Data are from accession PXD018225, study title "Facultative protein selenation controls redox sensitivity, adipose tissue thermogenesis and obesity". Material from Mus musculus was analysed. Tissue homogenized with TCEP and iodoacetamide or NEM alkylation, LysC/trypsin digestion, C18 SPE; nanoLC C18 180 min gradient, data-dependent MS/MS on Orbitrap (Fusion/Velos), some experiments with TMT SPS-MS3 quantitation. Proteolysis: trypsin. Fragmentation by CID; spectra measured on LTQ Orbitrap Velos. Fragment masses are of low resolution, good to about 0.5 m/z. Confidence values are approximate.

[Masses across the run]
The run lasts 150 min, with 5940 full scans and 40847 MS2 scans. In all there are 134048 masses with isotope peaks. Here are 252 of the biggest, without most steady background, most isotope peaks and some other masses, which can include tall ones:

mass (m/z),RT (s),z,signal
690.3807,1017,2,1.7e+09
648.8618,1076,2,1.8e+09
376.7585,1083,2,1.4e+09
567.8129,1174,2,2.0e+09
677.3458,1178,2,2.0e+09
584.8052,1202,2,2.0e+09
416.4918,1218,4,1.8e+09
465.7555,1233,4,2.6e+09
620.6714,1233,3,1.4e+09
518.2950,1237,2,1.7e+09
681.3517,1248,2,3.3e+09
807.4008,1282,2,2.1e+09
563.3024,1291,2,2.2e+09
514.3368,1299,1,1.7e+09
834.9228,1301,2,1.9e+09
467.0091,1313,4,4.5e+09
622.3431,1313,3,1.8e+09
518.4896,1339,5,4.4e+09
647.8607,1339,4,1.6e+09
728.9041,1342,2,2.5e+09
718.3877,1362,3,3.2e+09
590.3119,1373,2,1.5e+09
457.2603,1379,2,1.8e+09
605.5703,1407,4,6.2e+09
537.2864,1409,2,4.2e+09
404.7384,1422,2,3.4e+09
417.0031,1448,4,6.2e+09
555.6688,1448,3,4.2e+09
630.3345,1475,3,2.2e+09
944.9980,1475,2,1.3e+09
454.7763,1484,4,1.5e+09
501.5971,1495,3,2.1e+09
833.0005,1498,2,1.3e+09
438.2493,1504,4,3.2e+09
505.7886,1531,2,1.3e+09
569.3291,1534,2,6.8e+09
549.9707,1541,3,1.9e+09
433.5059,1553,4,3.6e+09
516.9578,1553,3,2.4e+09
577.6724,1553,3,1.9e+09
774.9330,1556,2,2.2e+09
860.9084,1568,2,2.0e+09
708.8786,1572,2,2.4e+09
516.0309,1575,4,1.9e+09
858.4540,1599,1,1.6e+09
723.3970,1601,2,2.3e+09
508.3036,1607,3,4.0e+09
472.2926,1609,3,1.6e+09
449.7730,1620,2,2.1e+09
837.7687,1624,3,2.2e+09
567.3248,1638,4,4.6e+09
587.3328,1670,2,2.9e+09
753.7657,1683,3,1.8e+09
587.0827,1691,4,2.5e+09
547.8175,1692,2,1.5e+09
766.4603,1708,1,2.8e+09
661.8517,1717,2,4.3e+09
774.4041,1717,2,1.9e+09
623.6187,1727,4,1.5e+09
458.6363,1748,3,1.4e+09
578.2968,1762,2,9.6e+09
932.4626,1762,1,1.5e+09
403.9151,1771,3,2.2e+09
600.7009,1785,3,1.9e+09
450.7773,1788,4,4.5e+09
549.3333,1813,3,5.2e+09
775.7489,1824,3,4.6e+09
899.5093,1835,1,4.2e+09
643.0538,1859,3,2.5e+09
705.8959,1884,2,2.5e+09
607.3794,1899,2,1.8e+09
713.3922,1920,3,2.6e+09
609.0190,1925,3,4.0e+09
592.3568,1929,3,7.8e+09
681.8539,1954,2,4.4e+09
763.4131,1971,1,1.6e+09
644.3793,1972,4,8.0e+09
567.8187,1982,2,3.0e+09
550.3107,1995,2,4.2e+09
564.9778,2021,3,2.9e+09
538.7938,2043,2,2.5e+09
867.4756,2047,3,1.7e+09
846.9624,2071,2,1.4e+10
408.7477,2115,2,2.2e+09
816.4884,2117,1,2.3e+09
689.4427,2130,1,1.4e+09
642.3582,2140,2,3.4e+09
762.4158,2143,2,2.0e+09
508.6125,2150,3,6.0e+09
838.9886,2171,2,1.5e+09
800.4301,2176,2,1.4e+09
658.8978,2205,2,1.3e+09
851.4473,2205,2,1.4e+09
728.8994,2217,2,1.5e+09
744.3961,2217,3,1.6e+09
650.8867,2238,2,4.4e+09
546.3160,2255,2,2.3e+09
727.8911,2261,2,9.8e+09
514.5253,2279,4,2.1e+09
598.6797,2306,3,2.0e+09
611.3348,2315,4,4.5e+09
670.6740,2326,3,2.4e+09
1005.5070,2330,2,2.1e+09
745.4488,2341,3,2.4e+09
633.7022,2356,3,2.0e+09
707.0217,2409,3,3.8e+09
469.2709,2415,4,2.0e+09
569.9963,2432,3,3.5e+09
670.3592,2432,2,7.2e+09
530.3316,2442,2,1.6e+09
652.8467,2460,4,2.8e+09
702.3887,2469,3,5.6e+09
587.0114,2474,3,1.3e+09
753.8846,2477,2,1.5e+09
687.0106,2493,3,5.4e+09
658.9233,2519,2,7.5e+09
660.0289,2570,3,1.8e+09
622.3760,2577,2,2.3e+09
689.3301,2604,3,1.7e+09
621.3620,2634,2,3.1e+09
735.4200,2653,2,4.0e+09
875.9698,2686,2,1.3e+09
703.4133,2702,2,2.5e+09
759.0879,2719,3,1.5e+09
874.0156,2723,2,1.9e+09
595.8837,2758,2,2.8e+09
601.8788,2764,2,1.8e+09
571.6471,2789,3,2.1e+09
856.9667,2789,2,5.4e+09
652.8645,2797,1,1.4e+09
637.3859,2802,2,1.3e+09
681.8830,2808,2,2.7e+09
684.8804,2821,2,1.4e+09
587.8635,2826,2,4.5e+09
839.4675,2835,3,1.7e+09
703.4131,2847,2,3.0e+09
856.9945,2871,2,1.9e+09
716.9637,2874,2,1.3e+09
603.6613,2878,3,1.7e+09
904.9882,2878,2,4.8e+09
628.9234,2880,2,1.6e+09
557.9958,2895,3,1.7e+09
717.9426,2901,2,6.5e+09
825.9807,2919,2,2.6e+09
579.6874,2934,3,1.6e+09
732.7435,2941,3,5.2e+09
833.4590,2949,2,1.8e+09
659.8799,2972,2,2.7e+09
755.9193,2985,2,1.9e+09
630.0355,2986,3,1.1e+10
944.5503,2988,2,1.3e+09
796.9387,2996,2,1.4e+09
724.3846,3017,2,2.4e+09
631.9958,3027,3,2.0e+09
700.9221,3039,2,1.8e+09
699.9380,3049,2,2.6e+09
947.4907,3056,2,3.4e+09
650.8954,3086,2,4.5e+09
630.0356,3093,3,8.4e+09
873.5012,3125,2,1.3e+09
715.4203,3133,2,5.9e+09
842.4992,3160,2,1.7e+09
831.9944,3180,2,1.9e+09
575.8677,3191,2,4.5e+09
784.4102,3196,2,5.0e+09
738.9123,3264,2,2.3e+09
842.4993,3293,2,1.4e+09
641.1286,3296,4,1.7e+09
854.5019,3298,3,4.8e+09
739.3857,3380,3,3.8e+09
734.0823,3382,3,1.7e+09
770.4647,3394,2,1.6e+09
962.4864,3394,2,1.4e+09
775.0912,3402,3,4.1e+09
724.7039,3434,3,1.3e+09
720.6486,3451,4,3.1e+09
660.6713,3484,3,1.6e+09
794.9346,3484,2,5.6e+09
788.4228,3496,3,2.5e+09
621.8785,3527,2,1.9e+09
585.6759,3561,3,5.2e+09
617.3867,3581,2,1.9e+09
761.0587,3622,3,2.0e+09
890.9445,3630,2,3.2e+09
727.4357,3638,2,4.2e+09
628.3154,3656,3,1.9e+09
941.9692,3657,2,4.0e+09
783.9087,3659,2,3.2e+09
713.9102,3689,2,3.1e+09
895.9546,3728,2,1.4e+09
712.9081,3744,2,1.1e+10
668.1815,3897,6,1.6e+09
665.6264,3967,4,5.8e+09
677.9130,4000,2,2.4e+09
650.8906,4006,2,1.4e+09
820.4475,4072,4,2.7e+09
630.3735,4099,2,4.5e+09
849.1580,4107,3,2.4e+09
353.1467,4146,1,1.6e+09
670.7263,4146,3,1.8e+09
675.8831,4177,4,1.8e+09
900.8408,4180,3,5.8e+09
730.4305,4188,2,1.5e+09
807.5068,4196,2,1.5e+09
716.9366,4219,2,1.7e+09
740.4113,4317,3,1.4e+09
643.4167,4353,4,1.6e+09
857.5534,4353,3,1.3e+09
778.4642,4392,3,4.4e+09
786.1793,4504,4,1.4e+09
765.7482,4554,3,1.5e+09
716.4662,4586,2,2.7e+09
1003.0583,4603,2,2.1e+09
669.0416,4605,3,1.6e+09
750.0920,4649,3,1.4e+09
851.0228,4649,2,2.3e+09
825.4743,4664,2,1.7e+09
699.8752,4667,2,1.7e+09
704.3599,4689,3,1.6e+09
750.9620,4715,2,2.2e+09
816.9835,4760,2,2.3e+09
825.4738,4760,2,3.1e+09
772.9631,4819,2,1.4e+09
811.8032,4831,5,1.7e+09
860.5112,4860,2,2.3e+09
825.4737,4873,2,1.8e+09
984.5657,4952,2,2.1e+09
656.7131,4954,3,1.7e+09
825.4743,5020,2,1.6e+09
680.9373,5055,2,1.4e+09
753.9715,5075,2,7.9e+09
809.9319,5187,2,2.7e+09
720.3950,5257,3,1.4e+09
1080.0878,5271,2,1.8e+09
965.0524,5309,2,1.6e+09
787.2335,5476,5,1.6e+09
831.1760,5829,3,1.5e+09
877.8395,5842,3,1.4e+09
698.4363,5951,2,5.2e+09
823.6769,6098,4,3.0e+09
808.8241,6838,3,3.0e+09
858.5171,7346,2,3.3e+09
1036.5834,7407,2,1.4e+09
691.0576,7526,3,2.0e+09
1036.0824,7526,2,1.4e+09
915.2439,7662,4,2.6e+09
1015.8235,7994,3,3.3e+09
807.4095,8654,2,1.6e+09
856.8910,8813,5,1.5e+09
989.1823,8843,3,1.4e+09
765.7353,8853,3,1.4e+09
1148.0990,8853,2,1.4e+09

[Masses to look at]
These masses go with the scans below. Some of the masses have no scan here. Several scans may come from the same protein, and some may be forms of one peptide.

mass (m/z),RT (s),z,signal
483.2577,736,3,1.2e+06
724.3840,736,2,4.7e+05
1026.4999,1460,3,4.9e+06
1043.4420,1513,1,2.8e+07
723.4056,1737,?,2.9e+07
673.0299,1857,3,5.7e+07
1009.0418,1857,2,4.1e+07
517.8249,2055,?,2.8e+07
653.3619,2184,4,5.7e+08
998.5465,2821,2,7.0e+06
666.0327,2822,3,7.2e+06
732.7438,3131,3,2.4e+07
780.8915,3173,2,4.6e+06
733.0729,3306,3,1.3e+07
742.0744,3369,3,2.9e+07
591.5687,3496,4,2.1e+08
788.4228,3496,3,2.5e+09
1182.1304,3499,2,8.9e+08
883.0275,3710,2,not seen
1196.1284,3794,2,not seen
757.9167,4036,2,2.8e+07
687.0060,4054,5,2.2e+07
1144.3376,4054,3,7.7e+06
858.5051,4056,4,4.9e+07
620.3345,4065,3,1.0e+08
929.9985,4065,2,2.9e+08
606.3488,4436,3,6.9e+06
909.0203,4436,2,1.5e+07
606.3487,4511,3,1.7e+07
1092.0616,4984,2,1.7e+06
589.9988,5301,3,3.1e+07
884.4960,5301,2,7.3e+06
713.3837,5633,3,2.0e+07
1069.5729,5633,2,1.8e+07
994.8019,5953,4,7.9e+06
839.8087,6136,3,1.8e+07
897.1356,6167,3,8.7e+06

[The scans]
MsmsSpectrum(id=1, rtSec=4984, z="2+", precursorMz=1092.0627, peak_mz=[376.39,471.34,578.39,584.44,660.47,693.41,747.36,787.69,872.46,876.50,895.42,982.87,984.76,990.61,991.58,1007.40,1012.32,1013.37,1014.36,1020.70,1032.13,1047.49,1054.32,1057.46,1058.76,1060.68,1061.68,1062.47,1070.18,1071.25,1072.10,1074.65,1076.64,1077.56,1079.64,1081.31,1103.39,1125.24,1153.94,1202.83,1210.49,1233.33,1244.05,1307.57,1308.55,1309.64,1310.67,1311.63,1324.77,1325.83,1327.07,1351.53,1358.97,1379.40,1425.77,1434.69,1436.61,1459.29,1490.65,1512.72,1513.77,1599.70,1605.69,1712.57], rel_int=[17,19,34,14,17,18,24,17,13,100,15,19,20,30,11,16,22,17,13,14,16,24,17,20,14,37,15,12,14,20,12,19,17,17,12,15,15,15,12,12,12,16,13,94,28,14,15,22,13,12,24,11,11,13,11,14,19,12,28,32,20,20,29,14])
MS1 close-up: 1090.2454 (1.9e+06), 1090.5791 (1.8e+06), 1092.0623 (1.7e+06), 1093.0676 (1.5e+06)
Ranked matches:
* (+229.16)-LQLYEPEWSDDMAK(+229.16) [99%]
Protein: Neuron navigator 1 (Nav1, Q8CH77)
Fragment ions: y1 = 376.39 | b2 = 471.34 | y3 = 578.39 | b3 = 584.44 | y4 = 693.41 | b4 = 747.36 | b5 = 876.50 | y6 = 895.42 | y7 = 1081.31 | y8 = 1210.49 | y9 = 1307.57 | y9 isotope = 1308.55 | y10 = 1436.61 | b10 = 1490.65 | y11 = 1599.70 | b11 = 1605.69 | y12 = 1712.57

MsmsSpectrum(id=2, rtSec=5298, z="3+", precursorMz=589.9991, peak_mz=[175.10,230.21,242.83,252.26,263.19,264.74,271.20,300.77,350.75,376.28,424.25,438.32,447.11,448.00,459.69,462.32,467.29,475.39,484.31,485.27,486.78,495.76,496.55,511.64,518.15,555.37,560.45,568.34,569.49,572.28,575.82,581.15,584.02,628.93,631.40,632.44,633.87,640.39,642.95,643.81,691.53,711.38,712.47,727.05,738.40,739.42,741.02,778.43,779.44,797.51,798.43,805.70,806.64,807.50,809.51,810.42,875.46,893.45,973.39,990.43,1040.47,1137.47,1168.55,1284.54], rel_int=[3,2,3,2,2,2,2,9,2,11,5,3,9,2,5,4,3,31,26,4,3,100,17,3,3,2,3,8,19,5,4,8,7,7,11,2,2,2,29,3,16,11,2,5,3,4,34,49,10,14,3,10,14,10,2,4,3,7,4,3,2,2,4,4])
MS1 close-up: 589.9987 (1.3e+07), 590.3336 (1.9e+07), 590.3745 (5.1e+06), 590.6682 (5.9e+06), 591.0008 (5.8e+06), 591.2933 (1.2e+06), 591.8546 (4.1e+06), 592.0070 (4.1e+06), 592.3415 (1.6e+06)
Ranked matches:
* (+229.16)-VRDGAFDFFPVLR [99%]
Protein: Sulfate transporter (Slc26a2, Q62273)
Fragment ions: y1 = 175.10 | y2-NH3 = 271.20 | b3++ = 300.77 | y7++ = 447.11 | y4 = 484.31 | b7++ = 495.76 | b8++ = 569.49 | a3 = 572.28 | y5 = 631.40 | y5 isotope = 632.44 | b4-NH3 = 640.39 | b10++ = 691.53 | b5-NH3 or y12-H2O++ = 711.38 | b11++ = 741.02 | y6 = 778.43 | y6 isotope = 779.44 | b12++ = 797.51 | b6 = 875.46 | y7 = 893.45 | b7 = 990.43 | y8 = 1040.47 | b8 = 1137.47 | y10 = 1168.55 | b9 = 1284.54

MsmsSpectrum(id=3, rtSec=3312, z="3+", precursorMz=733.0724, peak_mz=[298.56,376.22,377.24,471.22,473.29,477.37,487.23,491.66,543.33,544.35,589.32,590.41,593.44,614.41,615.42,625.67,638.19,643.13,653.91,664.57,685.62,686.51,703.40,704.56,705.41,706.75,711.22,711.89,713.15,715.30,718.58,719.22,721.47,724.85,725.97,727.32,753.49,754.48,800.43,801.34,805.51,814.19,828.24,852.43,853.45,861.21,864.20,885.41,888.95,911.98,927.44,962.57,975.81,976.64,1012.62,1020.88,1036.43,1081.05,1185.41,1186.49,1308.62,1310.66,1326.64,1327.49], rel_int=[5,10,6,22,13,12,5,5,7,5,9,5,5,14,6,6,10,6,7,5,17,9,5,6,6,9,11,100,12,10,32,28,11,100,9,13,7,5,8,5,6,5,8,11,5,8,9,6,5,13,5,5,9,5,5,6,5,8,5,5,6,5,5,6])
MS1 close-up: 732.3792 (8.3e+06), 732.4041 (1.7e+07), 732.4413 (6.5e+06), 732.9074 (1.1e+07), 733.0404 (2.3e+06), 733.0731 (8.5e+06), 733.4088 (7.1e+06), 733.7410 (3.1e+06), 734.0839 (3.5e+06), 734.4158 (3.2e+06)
Ranked matches:
* (+229.16)-ALQ(+0.98)PIVSEEEWAHTK(+229.16) [95%]
Protein: Carnitine O-acetyltransferase (Crat, P47934)
Fragment ions: y1 = 376.22 | y2 = 477.37 | b3 = 543.33 | y3 = 614.41 | y3 isotope = 615.42 | y4 = 685.62 | y4 isotope = 686.51 | precursor-H2O+++ = 727.32 | b5 = 753.49 | y12++ = 828.24 | b13++ = 861.21 | b10 = 1326.64

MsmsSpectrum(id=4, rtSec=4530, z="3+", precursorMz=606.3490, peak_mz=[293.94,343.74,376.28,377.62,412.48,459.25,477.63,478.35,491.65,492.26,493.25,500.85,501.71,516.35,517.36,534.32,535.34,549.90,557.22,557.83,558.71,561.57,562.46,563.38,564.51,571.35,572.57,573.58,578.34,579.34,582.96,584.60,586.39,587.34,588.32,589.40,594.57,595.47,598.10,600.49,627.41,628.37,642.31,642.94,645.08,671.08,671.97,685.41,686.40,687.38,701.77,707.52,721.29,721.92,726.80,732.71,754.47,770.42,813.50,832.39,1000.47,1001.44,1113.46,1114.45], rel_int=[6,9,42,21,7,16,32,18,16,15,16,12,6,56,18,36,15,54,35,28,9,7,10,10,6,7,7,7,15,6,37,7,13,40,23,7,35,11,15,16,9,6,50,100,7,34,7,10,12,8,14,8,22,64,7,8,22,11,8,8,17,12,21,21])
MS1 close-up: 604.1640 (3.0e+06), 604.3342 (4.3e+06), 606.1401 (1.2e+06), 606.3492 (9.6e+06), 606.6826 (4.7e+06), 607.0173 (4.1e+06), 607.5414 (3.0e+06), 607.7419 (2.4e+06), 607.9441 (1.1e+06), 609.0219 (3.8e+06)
Ranked matches:
* (+229.16)-LGGEVSC(+125.05)LVAGTK(+229.16) [99%]
Protein: Electron transfer flavoprotein subunit alpha, mitochondrial (Etfa, Q99LC5)
Fragment ions: y1 = 376.28 | y2-H2O = 459.25 | b7++ = 500.85 | y3-H2O = 516.35 | y3-H2O isotope = 517.36 | y3 = 534.32 | y3 isotope = 535.34 | b8++ = 557.22 | b4 = 586.39 | y4-H2O = 587.34 | precursor-H2O+++ = 600.49 | b10++ = 642.31 | b11++ = 671.08 | b5 = 685.41 | y5-H2O = 686.40 | b12++ = 721.29 | b7 = 1000.47 | b7 isotope = 1001.44 | b8 = 1113.46

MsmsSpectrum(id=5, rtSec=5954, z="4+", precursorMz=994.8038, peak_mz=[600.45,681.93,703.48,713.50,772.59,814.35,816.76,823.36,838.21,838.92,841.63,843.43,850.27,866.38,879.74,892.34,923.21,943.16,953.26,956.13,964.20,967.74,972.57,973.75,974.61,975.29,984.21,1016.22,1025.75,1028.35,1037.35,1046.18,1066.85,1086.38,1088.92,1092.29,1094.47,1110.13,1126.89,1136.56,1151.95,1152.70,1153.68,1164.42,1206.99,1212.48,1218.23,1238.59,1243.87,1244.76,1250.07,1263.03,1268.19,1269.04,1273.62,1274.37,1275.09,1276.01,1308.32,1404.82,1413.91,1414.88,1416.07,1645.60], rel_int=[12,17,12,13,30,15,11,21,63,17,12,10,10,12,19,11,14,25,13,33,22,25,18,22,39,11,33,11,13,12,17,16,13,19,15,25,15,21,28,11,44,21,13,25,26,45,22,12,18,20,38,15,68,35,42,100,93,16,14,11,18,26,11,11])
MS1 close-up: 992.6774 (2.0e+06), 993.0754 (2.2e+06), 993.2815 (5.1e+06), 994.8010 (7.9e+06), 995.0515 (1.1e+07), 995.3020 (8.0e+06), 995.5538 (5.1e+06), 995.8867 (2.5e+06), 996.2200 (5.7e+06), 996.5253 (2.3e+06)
Ranked matches:
* (+229.16)-IQELQSEK(+229.16)ETLSTQLDLAETK(+229.16)AESEQLAR [99%]
Protein: Rho-associated protein kinase 1 (Rock1, P70335)
Fragment ions: b3 = 600.45 | y6 = 703.48 | b4 = 713.50 | b9++ = 772.59 | b10++ or b5-H2O = 823.36 | y13++ = 838.21 | b5 = 841.63 | b11++ = 879.74 | b12++ = 923.21 | b13++ = 973.75 | y16++ = 1016.22 | y24+++ = 1046.18 | y17++ = 1066.85 | y25+++ = 1088.92 | b15++ = 1094.47 | y18++ = 1110.13 | b16++ = 1151.95 | b18++ = 1243.87 | b28+++ = 1268.19 | b19++ = 1308.32 | b8 = 1414.88 | b8 isotope = 1416.07

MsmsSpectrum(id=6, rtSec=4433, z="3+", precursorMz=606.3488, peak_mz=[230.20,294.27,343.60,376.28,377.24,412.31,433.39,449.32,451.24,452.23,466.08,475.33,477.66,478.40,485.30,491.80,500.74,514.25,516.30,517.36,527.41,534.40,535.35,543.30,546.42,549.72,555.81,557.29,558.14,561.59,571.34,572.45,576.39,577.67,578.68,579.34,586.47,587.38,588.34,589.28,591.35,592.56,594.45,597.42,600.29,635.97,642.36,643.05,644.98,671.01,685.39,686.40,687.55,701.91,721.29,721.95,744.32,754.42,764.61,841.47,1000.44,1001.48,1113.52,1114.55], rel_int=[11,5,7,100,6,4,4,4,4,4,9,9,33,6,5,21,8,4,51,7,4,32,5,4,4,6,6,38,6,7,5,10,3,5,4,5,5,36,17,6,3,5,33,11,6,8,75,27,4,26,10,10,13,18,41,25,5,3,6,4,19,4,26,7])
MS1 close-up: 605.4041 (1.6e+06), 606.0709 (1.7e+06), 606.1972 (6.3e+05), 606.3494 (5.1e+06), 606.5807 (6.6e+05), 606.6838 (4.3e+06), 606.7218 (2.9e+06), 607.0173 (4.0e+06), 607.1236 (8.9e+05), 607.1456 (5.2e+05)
The same precursor as scan 4, but 2 min earlier. Recurring here: scan 4's b7++, b8, b8++, b10++, b11++, b12++, y1 and y3.
Ranked matches:
* (+229.16)-LGGEVSC(+125.05)LVAGTK(+229.16) [99%]
Protein: Electron transfer flavoprotein subunit alpha, mitochondrial (Etfa, Q99LC5)
Fragment ions: y1 = 376.28 | y1 isotope = 377.24 | y2 = 477.66 | b7-H2O++ = 491.80 | b7++ = 500.74 | y3-H2O = 516.30 | y3 = 534.40 | y3 isotope = 535.35 | b8++ = 557.29 | b4 = 586.47 | y4-H2O = 587.38 | y4-H2O isotope = 588.34 | b10++ = 642.36 | b11++ = 671.01 | b5 = 685.39 | y5-H2O = 686.40 | y5-NH3 = 687.55 | b12++ = 721.29 | b6-H2O = 754.42 | b7 = 1000.44 | b7 isotope = 1001.48 | b8 = 1113.52 | b8 isotope = 1114.55

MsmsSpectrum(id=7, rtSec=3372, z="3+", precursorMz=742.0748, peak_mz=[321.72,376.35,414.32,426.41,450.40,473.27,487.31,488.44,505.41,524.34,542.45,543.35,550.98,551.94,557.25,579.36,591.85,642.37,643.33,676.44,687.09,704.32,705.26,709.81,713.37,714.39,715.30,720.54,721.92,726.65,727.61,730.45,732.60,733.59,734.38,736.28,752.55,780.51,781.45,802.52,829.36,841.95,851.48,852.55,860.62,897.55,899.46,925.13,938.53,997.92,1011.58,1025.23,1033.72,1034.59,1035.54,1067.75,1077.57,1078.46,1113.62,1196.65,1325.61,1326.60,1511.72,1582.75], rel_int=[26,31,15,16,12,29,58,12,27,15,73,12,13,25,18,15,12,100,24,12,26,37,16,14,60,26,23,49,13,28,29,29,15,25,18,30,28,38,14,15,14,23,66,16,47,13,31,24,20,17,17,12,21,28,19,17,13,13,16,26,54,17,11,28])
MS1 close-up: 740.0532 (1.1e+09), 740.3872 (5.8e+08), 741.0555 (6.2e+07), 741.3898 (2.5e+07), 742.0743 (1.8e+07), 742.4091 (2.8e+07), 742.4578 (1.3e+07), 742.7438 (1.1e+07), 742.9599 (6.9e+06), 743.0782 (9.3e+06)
Ranked matches:
* (+229.16)-ALQPIVSEEEWAHT(+27.99)K(+229.16) [90%]
Protein: Carnitine O-acetyltransferase (Crat, P47934)
Fragment ions: y3++ = 321.72 | y1 = 376.35 | b2 = 414.32 | y5++ = 450.40 | y2-H2O = 487.31 | y2-H2O isotope = 488.44 | y2 = 505.41 | b3-H2O = 524.34 | b3 = 542.45 | b3 isotope = 543.35 | y7++ = 579.36 | y3 = 642.37 | y3 isotope = 643.33 | y4 = 713.37 | y4 isotope = 714.39 | precursor-H2O+++ = 736.28 | b5 = 752.55 | y12++ = 841.95 | b6 = 851.48 | b6 isotope = 852.55 | b13++ = 860.62 | y5 = 899.46 | b14++ = 925.13 | b7 = 938.53 | y6-NH3 = 1011.58 | b8 = 1067.75 | b9 = 1196.65 | b10 = 1325.61 | b10 isotope = 1326.60 | b11 = 1511.72 | b12 = 1582.75

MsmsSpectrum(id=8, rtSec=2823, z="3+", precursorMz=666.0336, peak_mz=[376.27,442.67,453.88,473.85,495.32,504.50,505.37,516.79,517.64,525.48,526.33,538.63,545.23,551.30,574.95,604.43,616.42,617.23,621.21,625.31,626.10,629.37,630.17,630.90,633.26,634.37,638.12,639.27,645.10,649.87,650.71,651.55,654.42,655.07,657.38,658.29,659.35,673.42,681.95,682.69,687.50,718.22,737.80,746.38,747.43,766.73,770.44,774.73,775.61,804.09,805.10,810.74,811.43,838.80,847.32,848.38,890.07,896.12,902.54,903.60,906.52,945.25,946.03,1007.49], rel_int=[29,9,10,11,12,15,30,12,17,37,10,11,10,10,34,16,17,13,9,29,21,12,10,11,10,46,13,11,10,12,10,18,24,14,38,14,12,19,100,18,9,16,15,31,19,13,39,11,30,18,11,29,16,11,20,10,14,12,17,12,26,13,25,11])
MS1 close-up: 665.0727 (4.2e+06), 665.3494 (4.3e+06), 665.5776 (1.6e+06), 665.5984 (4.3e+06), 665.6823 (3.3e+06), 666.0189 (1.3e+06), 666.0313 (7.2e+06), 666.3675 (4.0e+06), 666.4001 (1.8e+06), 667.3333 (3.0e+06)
Ranked matches:
* (+229.16)-SSFQQVTNQLEEK(+229.16) [90%]
Protein: Golgin subfamily A member 4 (Golga4, Q91VW5)
Fragment ions: y1 = 376.27 | b6++ = 453.88 | y6++ or b7-H2O++ = 495.32 | b7++ = 504.50 | y2 = 505.37 | b3 = 551.30 | b9++ = 625.31 | y3 = 634.37 | b10++ = 681.95 | b11++ = 746.38 | y4 = 747.43 | b6 = 906.52 | b7 = 1007.49

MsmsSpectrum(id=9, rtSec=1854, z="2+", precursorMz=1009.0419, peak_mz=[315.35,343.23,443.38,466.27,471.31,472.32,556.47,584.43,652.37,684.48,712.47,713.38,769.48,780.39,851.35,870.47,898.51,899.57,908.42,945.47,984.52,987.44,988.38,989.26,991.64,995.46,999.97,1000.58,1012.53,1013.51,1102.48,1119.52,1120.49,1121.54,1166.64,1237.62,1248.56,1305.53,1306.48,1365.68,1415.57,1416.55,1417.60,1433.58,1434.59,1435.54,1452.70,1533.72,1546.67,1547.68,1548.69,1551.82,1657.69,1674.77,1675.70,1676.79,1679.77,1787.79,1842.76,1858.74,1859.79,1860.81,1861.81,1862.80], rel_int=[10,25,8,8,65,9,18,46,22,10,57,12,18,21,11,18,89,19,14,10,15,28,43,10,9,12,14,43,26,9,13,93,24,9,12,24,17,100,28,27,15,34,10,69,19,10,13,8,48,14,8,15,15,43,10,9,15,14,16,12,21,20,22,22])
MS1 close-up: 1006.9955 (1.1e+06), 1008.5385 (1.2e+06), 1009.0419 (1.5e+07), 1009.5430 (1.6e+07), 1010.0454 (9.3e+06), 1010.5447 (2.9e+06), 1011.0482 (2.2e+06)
Ranked matches:
* (+229.16)-LQIQGENPGAQSVQYR [99%]
Protein: Putative mitochondrial transporter UCP3 (Ucp3, P56501)
Fragment ions: a1 = 315.35 | b1 = 343.23 | a2 = 443.38 | y3 = 466.27 | b2 = 471.31 | b2 isotope = 472.32 | a3 = 556.47 | b3 = 584.43 | y5 = 652.37 | a4 = 684.48 | b4 = 712.47 | b4 isotope = 713.38 | b5 = 769.48 | y6 = 780.39 | y7 = 851.35 | a6 = 870.47 | b6 = 898.51 | b6 isotope = 899.57 | y8 = 908.42 | a7 = 984.52 | y9-H2O = 987.44 | b7-NH3 = 995.46 | precursor-H2O++ = 999.97 | b7 = 1012.53 | b7 isotope = 1013.51 | y10-NH3 = 1102.48 | y10 = 1119.52 | y10 isotope = 1120.49 | b9 = 1166.64 | b10 = 1237.62 | y11 = 1248.56 | y12 = 1305.53 | y12 isotope = 1306.48 | b11 = 1365.68 | y13 = 1433.58 | y13 isotope = 1434.59 | b12 = 1452.70 | b13-H2O = 1533.72 | y14 = 1546.67 | y14 isotope = 1547.68 | b13 = 1551.82 | y15 = 1674.77 | y15 isotope = 1675.70 | b14 = 1679.77

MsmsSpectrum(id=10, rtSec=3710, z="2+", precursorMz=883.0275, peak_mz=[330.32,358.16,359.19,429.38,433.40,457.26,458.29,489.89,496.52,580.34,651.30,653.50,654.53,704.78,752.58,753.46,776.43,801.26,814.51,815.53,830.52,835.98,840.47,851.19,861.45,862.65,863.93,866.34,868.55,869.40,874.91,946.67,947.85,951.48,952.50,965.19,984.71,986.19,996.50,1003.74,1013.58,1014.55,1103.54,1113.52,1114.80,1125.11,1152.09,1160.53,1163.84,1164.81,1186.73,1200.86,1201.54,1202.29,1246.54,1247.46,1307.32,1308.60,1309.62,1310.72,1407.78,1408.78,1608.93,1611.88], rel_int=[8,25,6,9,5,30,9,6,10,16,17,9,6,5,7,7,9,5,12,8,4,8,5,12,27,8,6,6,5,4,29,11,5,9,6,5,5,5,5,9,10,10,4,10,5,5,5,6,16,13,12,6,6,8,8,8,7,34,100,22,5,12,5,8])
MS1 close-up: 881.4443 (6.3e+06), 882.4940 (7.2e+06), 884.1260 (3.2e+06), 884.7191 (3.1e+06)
Ranked matches:
* (+229.16)-QVPVVQAYAFGK(+229.16) [99%]
Protein: 5'-nucleotidase (Nt5e, Q61503)
Fragment ions: a1 = 330.32 | b1 = 358.16 | a2 = 429.38 | y2 = 433.40 | b2 = 457.26 | b2 isotope = 458.29 | y3 = 580.34 | y4 = 651.30 | b4 = 653.50 | b5 = 752.58 | y5 = 814.51 | y5 isotope = 815.53 | y6-NH3 = 868.55 | b7 = 951.48 | b7 isotope = 952.50 | y7-NH3 = 996.50 | y7 = 1013.58 | b8 = 1114.80 | y10 = 1308.60 | y11 = 1407.78

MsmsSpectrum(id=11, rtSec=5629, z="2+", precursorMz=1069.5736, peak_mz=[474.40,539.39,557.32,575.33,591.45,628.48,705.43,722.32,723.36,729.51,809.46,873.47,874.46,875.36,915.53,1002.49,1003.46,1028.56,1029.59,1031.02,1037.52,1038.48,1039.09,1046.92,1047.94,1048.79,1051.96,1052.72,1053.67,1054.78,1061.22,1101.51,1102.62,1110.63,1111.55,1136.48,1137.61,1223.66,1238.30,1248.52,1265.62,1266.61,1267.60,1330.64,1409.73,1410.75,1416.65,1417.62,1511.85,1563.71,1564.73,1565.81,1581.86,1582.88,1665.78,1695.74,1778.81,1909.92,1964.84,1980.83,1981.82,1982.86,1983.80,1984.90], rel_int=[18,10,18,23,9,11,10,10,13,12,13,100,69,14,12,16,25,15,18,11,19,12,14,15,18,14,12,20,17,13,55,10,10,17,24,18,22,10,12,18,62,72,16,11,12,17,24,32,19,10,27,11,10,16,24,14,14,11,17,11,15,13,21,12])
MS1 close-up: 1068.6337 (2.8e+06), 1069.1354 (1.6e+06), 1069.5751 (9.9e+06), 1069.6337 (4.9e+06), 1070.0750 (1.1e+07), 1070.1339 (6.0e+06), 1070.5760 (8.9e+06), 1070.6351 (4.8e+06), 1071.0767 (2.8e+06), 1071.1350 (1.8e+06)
Ranked matches:
* (+229.16)-MLTFSNNVEPANGFLVR [99%]
Protein: Neuron navigator 1 (Nav1, Q8CH77)
Fragment ions: b2 = 474.40 | b3-H2O = 557.32 | b3 = 575.33 | y5 = 591.45 | y6 = 705.43 | b4 = 722.32 | b5 = 809.46 | y8 = 873.47 | y8 isotope = 874.46 | y9 = 1002.49 | b7 = 1037.52 | b7 isotope = 1038.48 | y10 = 1101.51 | b8 = 1136.48 | b9-NH3 = 1248.52 | b9 = 1265.62 | y13 or b11-NH3 = 1416.65 | y14 = 1563.71

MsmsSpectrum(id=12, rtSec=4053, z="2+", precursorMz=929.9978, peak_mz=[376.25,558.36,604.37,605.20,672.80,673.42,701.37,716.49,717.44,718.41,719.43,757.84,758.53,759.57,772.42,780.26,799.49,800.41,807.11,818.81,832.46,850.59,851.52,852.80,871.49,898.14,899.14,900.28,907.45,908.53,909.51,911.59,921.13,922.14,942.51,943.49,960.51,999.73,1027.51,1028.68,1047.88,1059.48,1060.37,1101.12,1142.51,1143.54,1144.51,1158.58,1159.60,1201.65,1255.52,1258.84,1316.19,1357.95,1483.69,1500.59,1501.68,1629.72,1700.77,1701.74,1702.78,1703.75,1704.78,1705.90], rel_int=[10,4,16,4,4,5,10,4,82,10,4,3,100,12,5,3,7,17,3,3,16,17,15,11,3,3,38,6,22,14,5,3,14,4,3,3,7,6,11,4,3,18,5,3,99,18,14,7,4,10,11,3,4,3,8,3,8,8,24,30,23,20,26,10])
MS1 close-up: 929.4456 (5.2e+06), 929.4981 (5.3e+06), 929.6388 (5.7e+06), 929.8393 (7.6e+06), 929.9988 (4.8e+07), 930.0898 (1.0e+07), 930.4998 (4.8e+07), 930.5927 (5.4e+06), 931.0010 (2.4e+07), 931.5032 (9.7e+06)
Ranked matches:
* C(+125.05)DK(+229.16)VVQDLC(+125.05)K(+229.16) [99%]
Protein: Electron transfer flavoprotein subunit alpha, mitochondrial (Etfa, Q99LC5)
Fragment ions: y1 = 376.25 | y2 = 604.37 | y2 isotope = 605.20 | a3 = 673.42 | b3 = 701.37 | y3 = 717.44 | y3 isotope = 718.41 | y8++ = 758.53 | a4 = 772.42 | b4 = 800.41 | y4 = 832.46 | a5 = 871.49 | b5 = 899.14 | b5 isotope = 900.28 | precursor-H2O++ = 921.13 | y5-H2O = 942.51 | y5-NH3 = 943.49 | y5 = 960.51 | b6 = 1027.51 | b6 isotope = 1028.68 | y6 = 1059.48 | y6 isotope = 1060.37 | b7 = 1142.51 | b7 isotope = 1143.54 | y7 = 1158.58 | y7 isotope = 1159.60 | b8 = 1255.52 | b9 = 1483.69

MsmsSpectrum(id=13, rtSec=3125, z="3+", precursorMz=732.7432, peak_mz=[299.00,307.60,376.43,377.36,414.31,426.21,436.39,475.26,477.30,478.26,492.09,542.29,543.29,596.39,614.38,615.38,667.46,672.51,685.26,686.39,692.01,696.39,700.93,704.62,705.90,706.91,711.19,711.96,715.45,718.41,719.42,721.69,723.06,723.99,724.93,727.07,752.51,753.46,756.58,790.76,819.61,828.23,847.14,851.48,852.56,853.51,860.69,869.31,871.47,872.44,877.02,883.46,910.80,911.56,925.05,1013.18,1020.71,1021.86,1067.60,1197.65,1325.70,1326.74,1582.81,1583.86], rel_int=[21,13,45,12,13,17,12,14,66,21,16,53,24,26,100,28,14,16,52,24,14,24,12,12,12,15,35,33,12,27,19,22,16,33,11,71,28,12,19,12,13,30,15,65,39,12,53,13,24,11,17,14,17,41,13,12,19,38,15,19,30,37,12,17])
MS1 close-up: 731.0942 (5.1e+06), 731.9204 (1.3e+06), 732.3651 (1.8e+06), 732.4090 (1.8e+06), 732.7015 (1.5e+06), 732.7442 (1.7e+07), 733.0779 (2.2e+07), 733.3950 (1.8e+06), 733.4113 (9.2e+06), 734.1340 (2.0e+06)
Compared with scan 3, the neutral mass is about 0.99 Da lighter. Recurring here: scan 3's y1, y2, y3, y4 and y12++.
Ranked matches:
* (+229.16)-ALQPIVSEEEWAHTK(+229.16) [99%]
Protein: Carnitine O-acetyltransferase (Crat, P47934)
Fragment ions: y1 = 376.43 | y1 isotope = 377.36 | b2 = 414.31 | y5++ = 436.39 | y2 = 477.30 | y2 isotope = 478.26 | b3 = 542.29 | b3 isotope = 543.29 | y3-H2O = 596.39 | y3 = 614.38 | y3 isotope = 615.38 | y4-H2O = 667.46 | y4 = 685.26 | y4 isotope = 686.39 | y10++ = 723.06 | precursor-H2O+++ = 727.07 | b5 = 752.51 | b5 isotope = 753.46 | b11++ = 756.58 | y12++ = 828.23 | b6 = 851.48 | b6 isotope = 852.56 | b13++ = 860.69 | y5 = 871.47 | y5 isotope = 872.44 | b8 = 1067.60 | b10 = 1325.70 | b12 = 1582.81

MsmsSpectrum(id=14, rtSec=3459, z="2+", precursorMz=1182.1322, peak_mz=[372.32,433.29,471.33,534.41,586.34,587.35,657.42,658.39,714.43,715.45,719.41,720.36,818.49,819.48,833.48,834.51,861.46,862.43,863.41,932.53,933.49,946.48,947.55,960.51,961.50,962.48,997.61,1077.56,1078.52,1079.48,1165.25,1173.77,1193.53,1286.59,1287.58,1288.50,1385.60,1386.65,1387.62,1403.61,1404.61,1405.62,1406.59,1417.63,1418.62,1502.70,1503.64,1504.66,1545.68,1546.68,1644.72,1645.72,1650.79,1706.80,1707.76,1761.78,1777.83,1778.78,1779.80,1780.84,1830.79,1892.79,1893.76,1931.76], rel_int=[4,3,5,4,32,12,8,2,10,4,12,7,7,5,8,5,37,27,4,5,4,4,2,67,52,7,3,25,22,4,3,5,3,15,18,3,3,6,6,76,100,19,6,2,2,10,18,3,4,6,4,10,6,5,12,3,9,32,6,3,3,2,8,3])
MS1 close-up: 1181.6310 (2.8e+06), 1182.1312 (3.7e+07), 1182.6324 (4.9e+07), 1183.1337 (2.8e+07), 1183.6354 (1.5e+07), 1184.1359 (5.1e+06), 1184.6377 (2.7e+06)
Ranked matches:
* (+229.16)-AAVDAGFVPNDMQVGQTGK(+229.16) [99%]
Protein: Electron transfer flavoprotein subunit alpha, mitochondrial (Etfa, Q99LC5)
Fragment ions: b2 = 372.32 | y2 = 433.29 | b3 = 471.33 | y3 = 534.41 | b4 = 586.34 | b4 isotope = 587.35 | b5 = 657.42 | b5 isotope = 658.39 | b6 = 714.43 | b6 isotope = 715.45 | y5 = 719.41 | y5 isotope = 720.36 | y6 = 818.49 | y6 isotope = 819.48 | a7 = 833.48 | b7 = 861.46 | a8 = 932.53 | y7 = 946.48 | y7 isotope = 947.55 | b8 = 960.51 | b8 isotope = 961.50 | y8 = 1077.56 | b11 = 1286.59 | y11-H2O = 1385.60 | y11-NH3 = 1386.65 | y11-NH3 isotope = 1387.62 | y11 = 1403.61 | b12 = 1417.63 | y12 = 1502.70 | b13 = 1545.68 | b14 = 1644.72 | y14 = 1706.80 | y15 = 1777.83 | y16 = 1892.79

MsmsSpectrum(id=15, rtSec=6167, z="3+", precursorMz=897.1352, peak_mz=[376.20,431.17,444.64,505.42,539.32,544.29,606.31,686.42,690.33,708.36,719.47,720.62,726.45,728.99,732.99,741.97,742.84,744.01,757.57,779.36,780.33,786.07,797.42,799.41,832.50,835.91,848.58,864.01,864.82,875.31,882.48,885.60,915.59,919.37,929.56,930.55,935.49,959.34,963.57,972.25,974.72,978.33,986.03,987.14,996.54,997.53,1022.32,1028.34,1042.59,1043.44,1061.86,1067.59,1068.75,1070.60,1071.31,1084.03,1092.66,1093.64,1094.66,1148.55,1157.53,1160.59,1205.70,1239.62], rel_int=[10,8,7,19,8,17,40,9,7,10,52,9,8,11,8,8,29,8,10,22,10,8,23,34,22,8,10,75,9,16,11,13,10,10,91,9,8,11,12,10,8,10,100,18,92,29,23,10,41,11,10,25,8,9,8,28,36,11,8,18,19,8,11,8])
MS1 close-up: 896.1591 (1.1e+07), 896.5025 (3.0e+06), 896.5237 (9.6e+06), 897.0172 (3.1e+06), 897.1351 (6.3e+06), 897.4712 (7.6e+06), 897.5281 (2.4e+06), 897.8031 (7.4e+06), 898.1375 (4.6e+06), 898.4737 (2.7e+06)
Ranked matches:
* (+229.16)-INPYMSSPC(+125.05)HIEMILTEK(+229.16) [99%]
Protein: Large ribosomal subunit protein uL22 (Rpl17, Q9CPR4)
Fragment ions: y1 = 376.20 | y2 = 505.42 | y3 = 606.31 | y4 = 719.47 | y4 isotope = 720.62 | b10++ = 742.84 | y10++ = 786.07 | b11++ = 799.41 | y5 = 832.50 | b5 = 848.58 | b12++ = 864.01 | b13++ = 929.56 | b6 = 935.49 | y6 = 963.57 | b14++ = 986.03 | b15++ = 1042.59 | b16-H2O++ = 1084.03 | y7 = 1092.66 | y7 isotope = 1093.64 | b17-H2O++ = 1148.55 | b17++ = 1157.53 | y8 = 1205.70

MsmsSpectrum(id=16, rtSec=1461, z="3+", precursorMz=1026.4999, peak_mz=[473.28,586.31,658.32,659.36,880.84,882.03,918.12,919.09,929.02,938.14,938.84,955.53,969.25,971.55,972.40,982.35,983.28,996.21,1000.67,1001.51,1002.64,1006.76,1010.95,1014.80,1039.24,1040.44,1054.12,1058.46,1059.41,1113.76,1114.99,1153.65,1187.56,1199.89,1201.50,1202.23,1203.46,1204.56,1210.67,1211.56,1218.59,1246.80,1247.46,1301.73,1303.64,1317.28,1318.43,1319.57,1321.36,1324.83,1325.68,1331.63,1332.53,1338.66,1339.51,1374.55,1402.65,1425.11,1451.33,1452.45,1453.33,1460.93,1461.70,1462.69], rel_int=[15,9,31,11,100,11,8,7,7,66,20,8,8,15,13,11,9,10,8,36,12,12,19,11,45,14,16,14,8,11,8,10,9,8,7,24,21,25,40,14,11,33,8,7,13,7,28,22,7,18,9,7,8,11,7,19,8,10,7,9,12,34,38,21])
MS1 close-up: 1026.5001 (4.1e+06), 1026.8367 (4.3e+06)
Ranked matches:
* (+229.16)-TAALGENDSDDK(+229.16)ASGESPSEPMPTGR [99%]
Protein: DIS3-like exonuclease 1 (Dis3l, Q8C0S1)
Fragment ions: b3 = 473.28 | b4 = 586.31 | y6 = 658.32 | y6 isotope = 659.36 | y15++ = 880.84 | y16-H2O++ = 929.02 | y16++ = 938.14 | y9 = 971.55 | b8 = 1001.51 | b8 isotope = 1002.64 | b16++ = 1010.95 | y18++ = 1039.24 | b17++ = 1054.12 | y10 = 1058.46 | y10 isotope = 1059.41 | y20++ = 1153.65 | y11 = 1187.56 | b20-H2O++ = 1201.50 | b20++ = 1210.67 | y22++ = 1246.80 | b22++ = 1324.83 | y13 = 1331.63 | y24++ = 1338.66 | y25++ = 1374.55 | y14 = 1402.65 | b25++ = 1452.45

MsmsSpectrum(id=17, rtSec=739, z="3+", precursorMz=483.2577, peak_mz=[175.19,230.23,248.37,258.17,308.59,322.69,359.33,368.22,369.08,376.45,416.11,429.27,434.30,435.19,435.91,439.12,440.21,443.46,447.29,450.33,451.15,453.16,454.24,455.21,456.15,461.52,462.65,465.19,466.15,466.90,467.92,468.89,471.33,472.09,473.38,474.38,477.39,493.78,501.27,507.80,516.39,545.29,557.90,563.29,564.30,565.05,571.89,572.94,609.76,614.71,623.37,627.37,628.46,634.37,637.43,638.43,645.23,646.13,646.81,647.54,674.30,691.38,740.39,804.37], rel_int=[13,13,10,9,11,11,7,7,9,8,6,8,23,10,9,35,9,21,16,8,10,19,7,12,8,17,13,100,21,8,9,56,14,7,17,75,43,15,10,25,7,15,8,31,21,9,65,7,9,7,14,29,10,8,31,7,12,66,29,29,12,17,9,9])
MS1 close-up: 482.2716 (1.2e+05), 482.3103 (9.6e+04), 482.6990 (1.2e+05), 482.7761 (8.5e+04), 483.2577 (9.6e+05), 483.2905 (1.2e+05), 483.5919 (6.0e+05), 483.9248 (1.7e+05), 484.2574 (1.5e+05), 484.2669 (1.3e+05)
Ranked matches:
* (+229.16)-ERELQEQMR [99%]
Protein: Golgin subfamily A member 4 (Golga4, Q91VW5)
Fragment ions: y1 = 175.19 | b2++ = 258.17 | b3++ = 322.69 | b1 = 359.33 | y3 = 434.30 | b5++ = 443.46 | precursor-H2O+++ = 477.39 | b6++ = 507.80 | y8++ or y4-H2O = 545.29 | y4 = 563.29 | b7++ = 571.89 | b3-NH3 = 627.37 | b3-NH3 isotope = 628.46 | b8++ = 637.43 | y5 = 691.38 | y6 = 804.37

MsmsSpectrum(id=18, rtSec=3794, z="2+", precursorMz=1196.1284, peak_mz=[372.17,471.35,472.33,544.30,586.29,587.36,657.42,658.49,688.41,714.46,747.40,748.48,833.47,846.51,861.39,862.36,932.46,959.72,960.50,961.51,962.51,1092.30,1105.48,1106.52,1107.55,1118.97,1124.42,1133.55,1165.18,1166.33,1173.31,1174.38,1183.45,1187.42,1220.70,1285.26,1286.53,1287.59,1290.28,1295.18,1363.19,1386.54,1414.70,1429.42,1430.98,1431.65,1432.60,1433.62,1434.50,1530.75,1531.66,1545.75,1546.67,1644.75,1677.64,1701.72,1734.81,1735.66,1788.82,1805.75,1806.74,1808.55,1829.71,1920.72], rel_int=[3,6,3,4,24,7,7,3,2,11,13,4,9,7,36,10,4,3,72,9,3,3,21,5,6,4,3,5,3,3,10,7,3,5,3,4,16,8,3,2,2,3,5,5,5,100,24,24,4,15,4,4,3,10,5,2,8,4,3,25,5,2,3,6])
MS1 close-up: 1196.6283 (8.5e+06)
Compared with scan 14, the neutral mass is about 27.99 Da heavier. Shared peaks include that scan's b4, b5, b6, b7, b8, b11, b13 and b14. Moved by the same mass: that scan's y5 to 747.40, y6 to 846.51, y8 to 1105.48, y11 to 1431.65, y12 to 1530.75.
Ranked matches:
* (+229.16)-AAVDAGFVPNDMQVGQT(+27.99)GK(+229.16) [90%]
Protein: Electron transfer flavoprotein subunit alpha, mitochondrial (Etfa, Q99LC5)
Fragment ions: b2 = 372.17 | b3 = 471.35 | y3-H2O = 544.30 | b4 = 586.29 | b4 isotope = 587.36 | b5 = 657.42 | b5 isotope = 658.49 | b6 = 714.46 | y5 = 747.40 | y5 isotope = 748.48 | a7 = 833.47 | y6 = 846.51 | b7 = 861.39 | b7 isotope = 862.36 | a8 = 932.46 | b8 = 960.50 | b8 isotope = 961.51 | y8 = 1105.48 | y8 isotope = 1106.52 | y9 = 1220.70 | b11 = 1286.53 | b11 isotope = 1287.59 | y11-NH3 = 1414.70 | y11 = 1431.65 | y11 isotope = 1432.60 | y12 = 1530.75 | y12 isotope = 1531.66 | b13 = 1545.75 | b13 isotope = 1546.67 | b14 = 1644.75 | b15 = 1701.72 | y14 = 1734.81 | y14 isotope = 1735.66 | y15-NH3 = 1788.82 | y15 = 1805.75 | y15 isotope = 1806.74 | b16 = 1829.71

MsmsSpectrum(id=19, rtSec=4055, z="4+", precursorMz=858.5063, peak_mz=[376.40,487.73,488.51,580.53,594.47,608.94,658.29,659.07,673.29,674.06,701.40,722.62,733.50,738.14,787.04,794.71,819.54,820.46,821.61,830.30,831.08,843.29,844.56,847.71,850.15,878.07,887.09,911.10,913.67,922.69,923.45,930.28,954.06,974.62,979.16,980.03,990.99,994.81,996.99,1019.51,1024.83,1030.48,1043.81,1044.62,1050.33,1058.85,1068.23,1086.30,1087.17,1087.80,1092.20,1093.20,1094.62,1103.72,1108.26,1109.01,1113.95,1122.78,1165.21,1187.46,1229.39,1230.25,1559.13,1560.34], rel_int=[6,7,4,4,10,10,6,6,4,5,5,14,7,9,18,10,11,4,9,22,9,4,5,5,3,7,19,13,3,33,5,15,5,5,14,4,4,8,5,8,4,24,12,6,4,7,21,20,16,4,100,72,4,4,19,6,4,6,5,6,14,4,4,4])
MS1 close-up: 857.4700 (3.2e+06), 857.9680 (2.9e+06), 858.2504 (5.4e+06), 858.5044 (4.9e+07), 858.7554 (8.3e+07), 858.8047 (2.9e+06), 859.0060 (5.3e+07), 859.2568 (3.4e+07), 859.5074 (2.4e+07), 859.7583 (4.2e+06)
Ranked matches:
* (+229.16)-LTQEK(+229.16)EQQESLALEELELQK(+229.16)K(+229.16) [99%]
Protein: Golgin subfamily A member 4 (Golga4, Q91VW5)
Fragment ions: y1 = 376.40 | b6++ = 594.47 | y6++ = 608.94 | b4 = 701.40 | b8++ = 722.62 | y2 = 733.50 | y8++ = 738.14 | b9++ = 787.04 | y9++ = 794.71 | b10-H2O++ or y10-NH3++ = 821.61 | y10++ or b10++ = 830.30 | y3-NH3 = 844.56 | y17+++ = 911.10 | b12++ = 922.69 | y12++ = 930.28 | y4 = 974.62 | b13++ = 979.16 | y13++ = 994.81 | y20+++ = 1030.48 | b14++ = 1043.81 | y5 = 1103.72 | b15++ = 1108.26 | y15++ = 1122.78 | b17++ = 1229.39

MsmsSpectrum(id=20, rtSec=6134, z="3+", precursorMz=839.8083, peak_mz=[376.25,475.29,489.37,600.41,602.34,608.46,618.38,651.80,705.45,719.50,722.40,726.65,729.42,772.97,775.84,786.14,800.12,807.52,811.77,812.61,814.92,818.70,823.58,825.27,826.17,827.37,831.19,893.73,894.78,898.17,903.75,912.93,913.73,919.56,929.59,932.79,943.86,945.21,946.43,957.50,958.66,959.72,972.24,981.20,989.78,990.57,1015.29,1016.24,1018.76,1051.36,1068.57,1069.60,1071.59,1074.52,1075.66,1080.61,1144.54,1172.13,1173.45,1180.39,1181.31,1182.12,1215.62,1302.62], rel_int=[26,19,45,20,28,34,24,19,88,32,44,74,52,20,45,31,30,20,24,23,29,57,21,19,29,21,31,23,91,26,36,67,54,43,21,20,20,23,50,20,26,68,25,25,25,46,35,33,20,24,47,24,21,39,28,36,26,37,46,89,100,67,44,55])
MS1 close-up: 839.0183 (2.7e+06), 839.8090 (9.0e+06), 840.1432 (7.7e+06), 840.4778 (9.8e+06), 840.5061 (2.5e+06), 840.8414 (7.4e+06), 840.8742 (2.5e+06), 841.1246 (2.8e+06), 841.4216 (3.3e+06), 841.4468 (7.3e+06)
Ranked matches:
* (+229.16)-QMLETLELK(+229.16)EDEIAQLR [99%]
Protein: Golgin subfamily A member 4 (Golga4, Q91VW5)
Fragment ions: b2 = 489.37 | y5 = 600.41 | b3 = 602.34 | y10++ = 722.40 | y6 = 729.42 | b9++ = 772.97 | y14++ = 958.66 | b12++ = 959.72 | y15++ = 1015.29 | y16-H2O++ = 1071.59 | b7 = 1074.52 | b7 isotope = 1075.66 | y16++ = 1080.61 | b16++ = 1172.13

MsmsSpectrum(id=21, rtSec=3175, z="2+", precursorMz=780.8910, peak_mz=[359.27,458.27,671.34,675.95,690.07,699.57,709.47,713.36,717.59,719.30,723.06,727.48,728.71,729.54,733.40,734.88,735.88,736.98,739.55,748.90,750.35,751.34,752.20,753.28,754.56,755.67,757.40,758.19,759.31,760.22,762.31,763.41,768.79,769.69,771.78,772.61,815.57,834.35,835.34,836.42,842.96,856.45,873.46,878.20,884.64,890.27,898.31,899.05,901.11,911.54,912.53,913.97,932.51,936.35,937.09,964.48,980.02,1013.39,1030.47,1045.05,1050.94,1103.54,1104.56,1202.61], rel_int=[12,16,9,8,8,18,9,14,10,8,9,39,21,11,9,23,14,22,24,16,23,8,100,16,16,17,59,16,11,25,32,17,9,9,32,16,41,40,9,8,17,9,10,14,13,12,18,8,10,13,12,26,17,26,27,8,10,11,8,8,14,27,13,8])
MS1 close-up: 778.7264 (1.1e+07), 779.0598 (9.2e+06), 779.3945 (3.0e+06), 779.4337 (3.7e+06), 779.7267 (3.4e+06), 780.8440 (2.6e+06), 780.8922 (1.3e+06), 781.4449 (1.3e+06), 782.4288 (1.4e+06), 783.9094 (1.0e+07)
Ranked matches:
* (+229.16)-EVPGDGNC(+125.05)LFR [90%]
Protein: OTU domain-containing protein 3 (Otud3, B1AZ99)
Fragment ions: b1 = 359.27 | b2 = 458.27 | b5-H2O = 709.47 | b5 = 727.48 | precursor-H2O++ = 771.78 | y6 = 834.35 | y6 isotope = 835.34 | b7 = 898.31 | y9 = 1103.54 | y9 isotope = 1104.56 | y10 = 1202.61

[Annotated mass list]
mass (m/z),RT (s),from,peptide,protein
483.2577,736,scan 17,(+229.16)-ERELQEQMR,Golga4
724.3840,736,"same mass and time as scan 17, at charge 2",(+229.16)-ERELQEQMR,Golga4
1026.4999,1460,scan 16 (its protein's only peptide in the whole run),(+229.16)-TAALGENDSDDK(+229.16)ASGESPSEPMPTGR,Dis3l (rests on one peptide)
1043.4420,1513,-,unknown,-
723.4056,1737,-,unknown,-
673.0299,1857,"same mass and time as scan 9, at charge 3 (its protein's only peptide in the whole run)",(+229.16)-LQIQGENPGAQSVQYR,Ucp3 (rests on one peptide)
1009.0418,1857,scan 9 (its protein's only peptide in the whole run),(+229.16)-LQIQGENPGAQSVQYR,Ucp3 (rests on one peptide)
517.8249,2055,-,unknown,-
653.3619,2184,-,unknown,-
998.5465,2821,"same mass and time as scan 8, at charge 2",(+229.16)-SSFQQVTNQLEEK(+229.16),Golga4
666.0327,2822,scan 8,(+229.16)-SSFQQVTNQLEEK(+229.16),Golga4
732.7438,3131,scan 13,(+229.16)-ALQPIVSEEEWAHTK(+229.16),Crat
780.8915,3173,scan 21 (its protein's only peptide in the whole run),(+229.16)-EVPGDGNC(+125.05)LFR,Otud3 (rests on one peptide)
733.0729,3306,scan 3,(+229.16)-ALQ(+0.98)PIVSEEEWAHTK(+229.16),Crat
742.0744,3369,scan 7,(+229.16)-ALQPIVSEEEWAHT(+27.99)K(+229.16),Crat
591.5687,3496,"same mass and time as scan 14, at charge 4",(+229.16)-AAVDAGFVPNDMQVGQTGK(+229.16),Etfa
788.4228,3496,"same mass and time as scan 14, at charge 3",(+229.16)-AAVDAGFVPNDMQVGQTGK(+229.16),Etfa
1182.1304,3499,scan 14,(+229.16)-AAVDAGFVPNDMQVGQTGK(+229.16),Etfa
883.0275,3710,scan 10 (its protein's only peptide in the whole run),(+229.16)-QVPVVQAYAFGK(+229.16),Nt5e (rests on one peptide)
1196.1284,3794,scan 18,(+229.16)-AAVDAGFVPNDMQVGQT(+27.99)GK(+229.16),Etfa
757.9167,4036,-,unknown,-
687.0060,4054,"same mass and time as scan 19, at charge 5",(+229.16)-LTQEK(+229.16)EQQESLALEELELQK(+229.16)K(+229.16),Golga4
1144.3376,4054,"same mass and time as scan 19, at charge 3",(+229.16)-LTQEK(+229.16)EQQESLALEELELQK(+229.16)K(+229.16),Golga4
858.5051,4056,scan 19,(+229.16)-LTQEK(+229.16)EQQESLALEELELQK(+229.16)K(+229.16),Golga4
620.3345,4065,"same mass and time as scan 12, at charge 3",C(+125.05)DK(+229.16)VVQDLC(+125.05)K(+229.16),Etfa
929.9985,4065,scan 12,C(+125.05)DK(+229.16)VVQDLC(+125.05)K(+229.16),Etfa
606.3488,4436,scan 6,(+229.16)-LGGEVSC(+125.05)LVAGTK(+229.16),Etfa
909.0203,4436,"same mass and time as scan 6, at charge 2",(+229.16)-LGGEVSC(+125.05)LVAGTK(+229.16),Etfa
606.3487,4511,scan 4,(+229.16)-LGGEVSC(+125.05)LVAGTK(+229.16),Etfa
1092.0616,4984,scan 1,(+229.16)-LQLYEPEWSDDMAK(+229.16),Nav1
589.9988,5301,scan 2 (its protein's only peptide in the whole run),(+229.16)-VRDGAFDFFPVLR,Slc26a2 (rests on one peptide)
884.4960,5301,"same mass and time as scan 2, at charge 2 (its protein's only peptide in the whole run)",(+229.16)-VRDGAFDFFPVLR,Slc26a2 (rests on one peptide)
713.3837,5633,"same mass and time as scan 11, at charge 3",(+229.16)-MLTFSNNVEPANGFLVR,Nav1
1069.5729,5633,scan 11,(+229.16)-MLTFSNNVEPANGFLVR,Nav1
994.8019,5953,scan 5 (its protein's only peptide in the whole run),(+229.16)-IQELQSEK(+229.16)ETLSTQLDLAETK(+229.16)AESEQLAR,Rock1 (rests on one peptide)
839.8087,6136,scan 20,(+229.16)-QMLETLELK(+229.16)EDEIAQLR,Golga4
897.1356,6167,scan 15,(+229.16)-INPYMSSPC(+125.05)HIEMILTEK(+229.16),Rpl17

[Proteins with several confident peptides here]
- Scans 1 and 11: 2 peptides of Neuron navigator 1 (Nav1, Q8CH77). These scans cover residues 107-120 and 1674-1690 of its 1875 residues.
- Scans 4, 6, 12, 14 and 18: 3 peptides of Electron transfer flavoprotein subunit alpha, mitochondrial (Etfa, Q99LC5). These scans cover residues 47-69 and 250-268 of its 333 residues.
- Scans 8, 17, 19 and 20: 4 peptides of Golgin subfamily A member 4 (Golga4, Q91VW5). These scans cover residues 392-408, 524-532, 545-565 and 1305-1317 of its 2238 residues.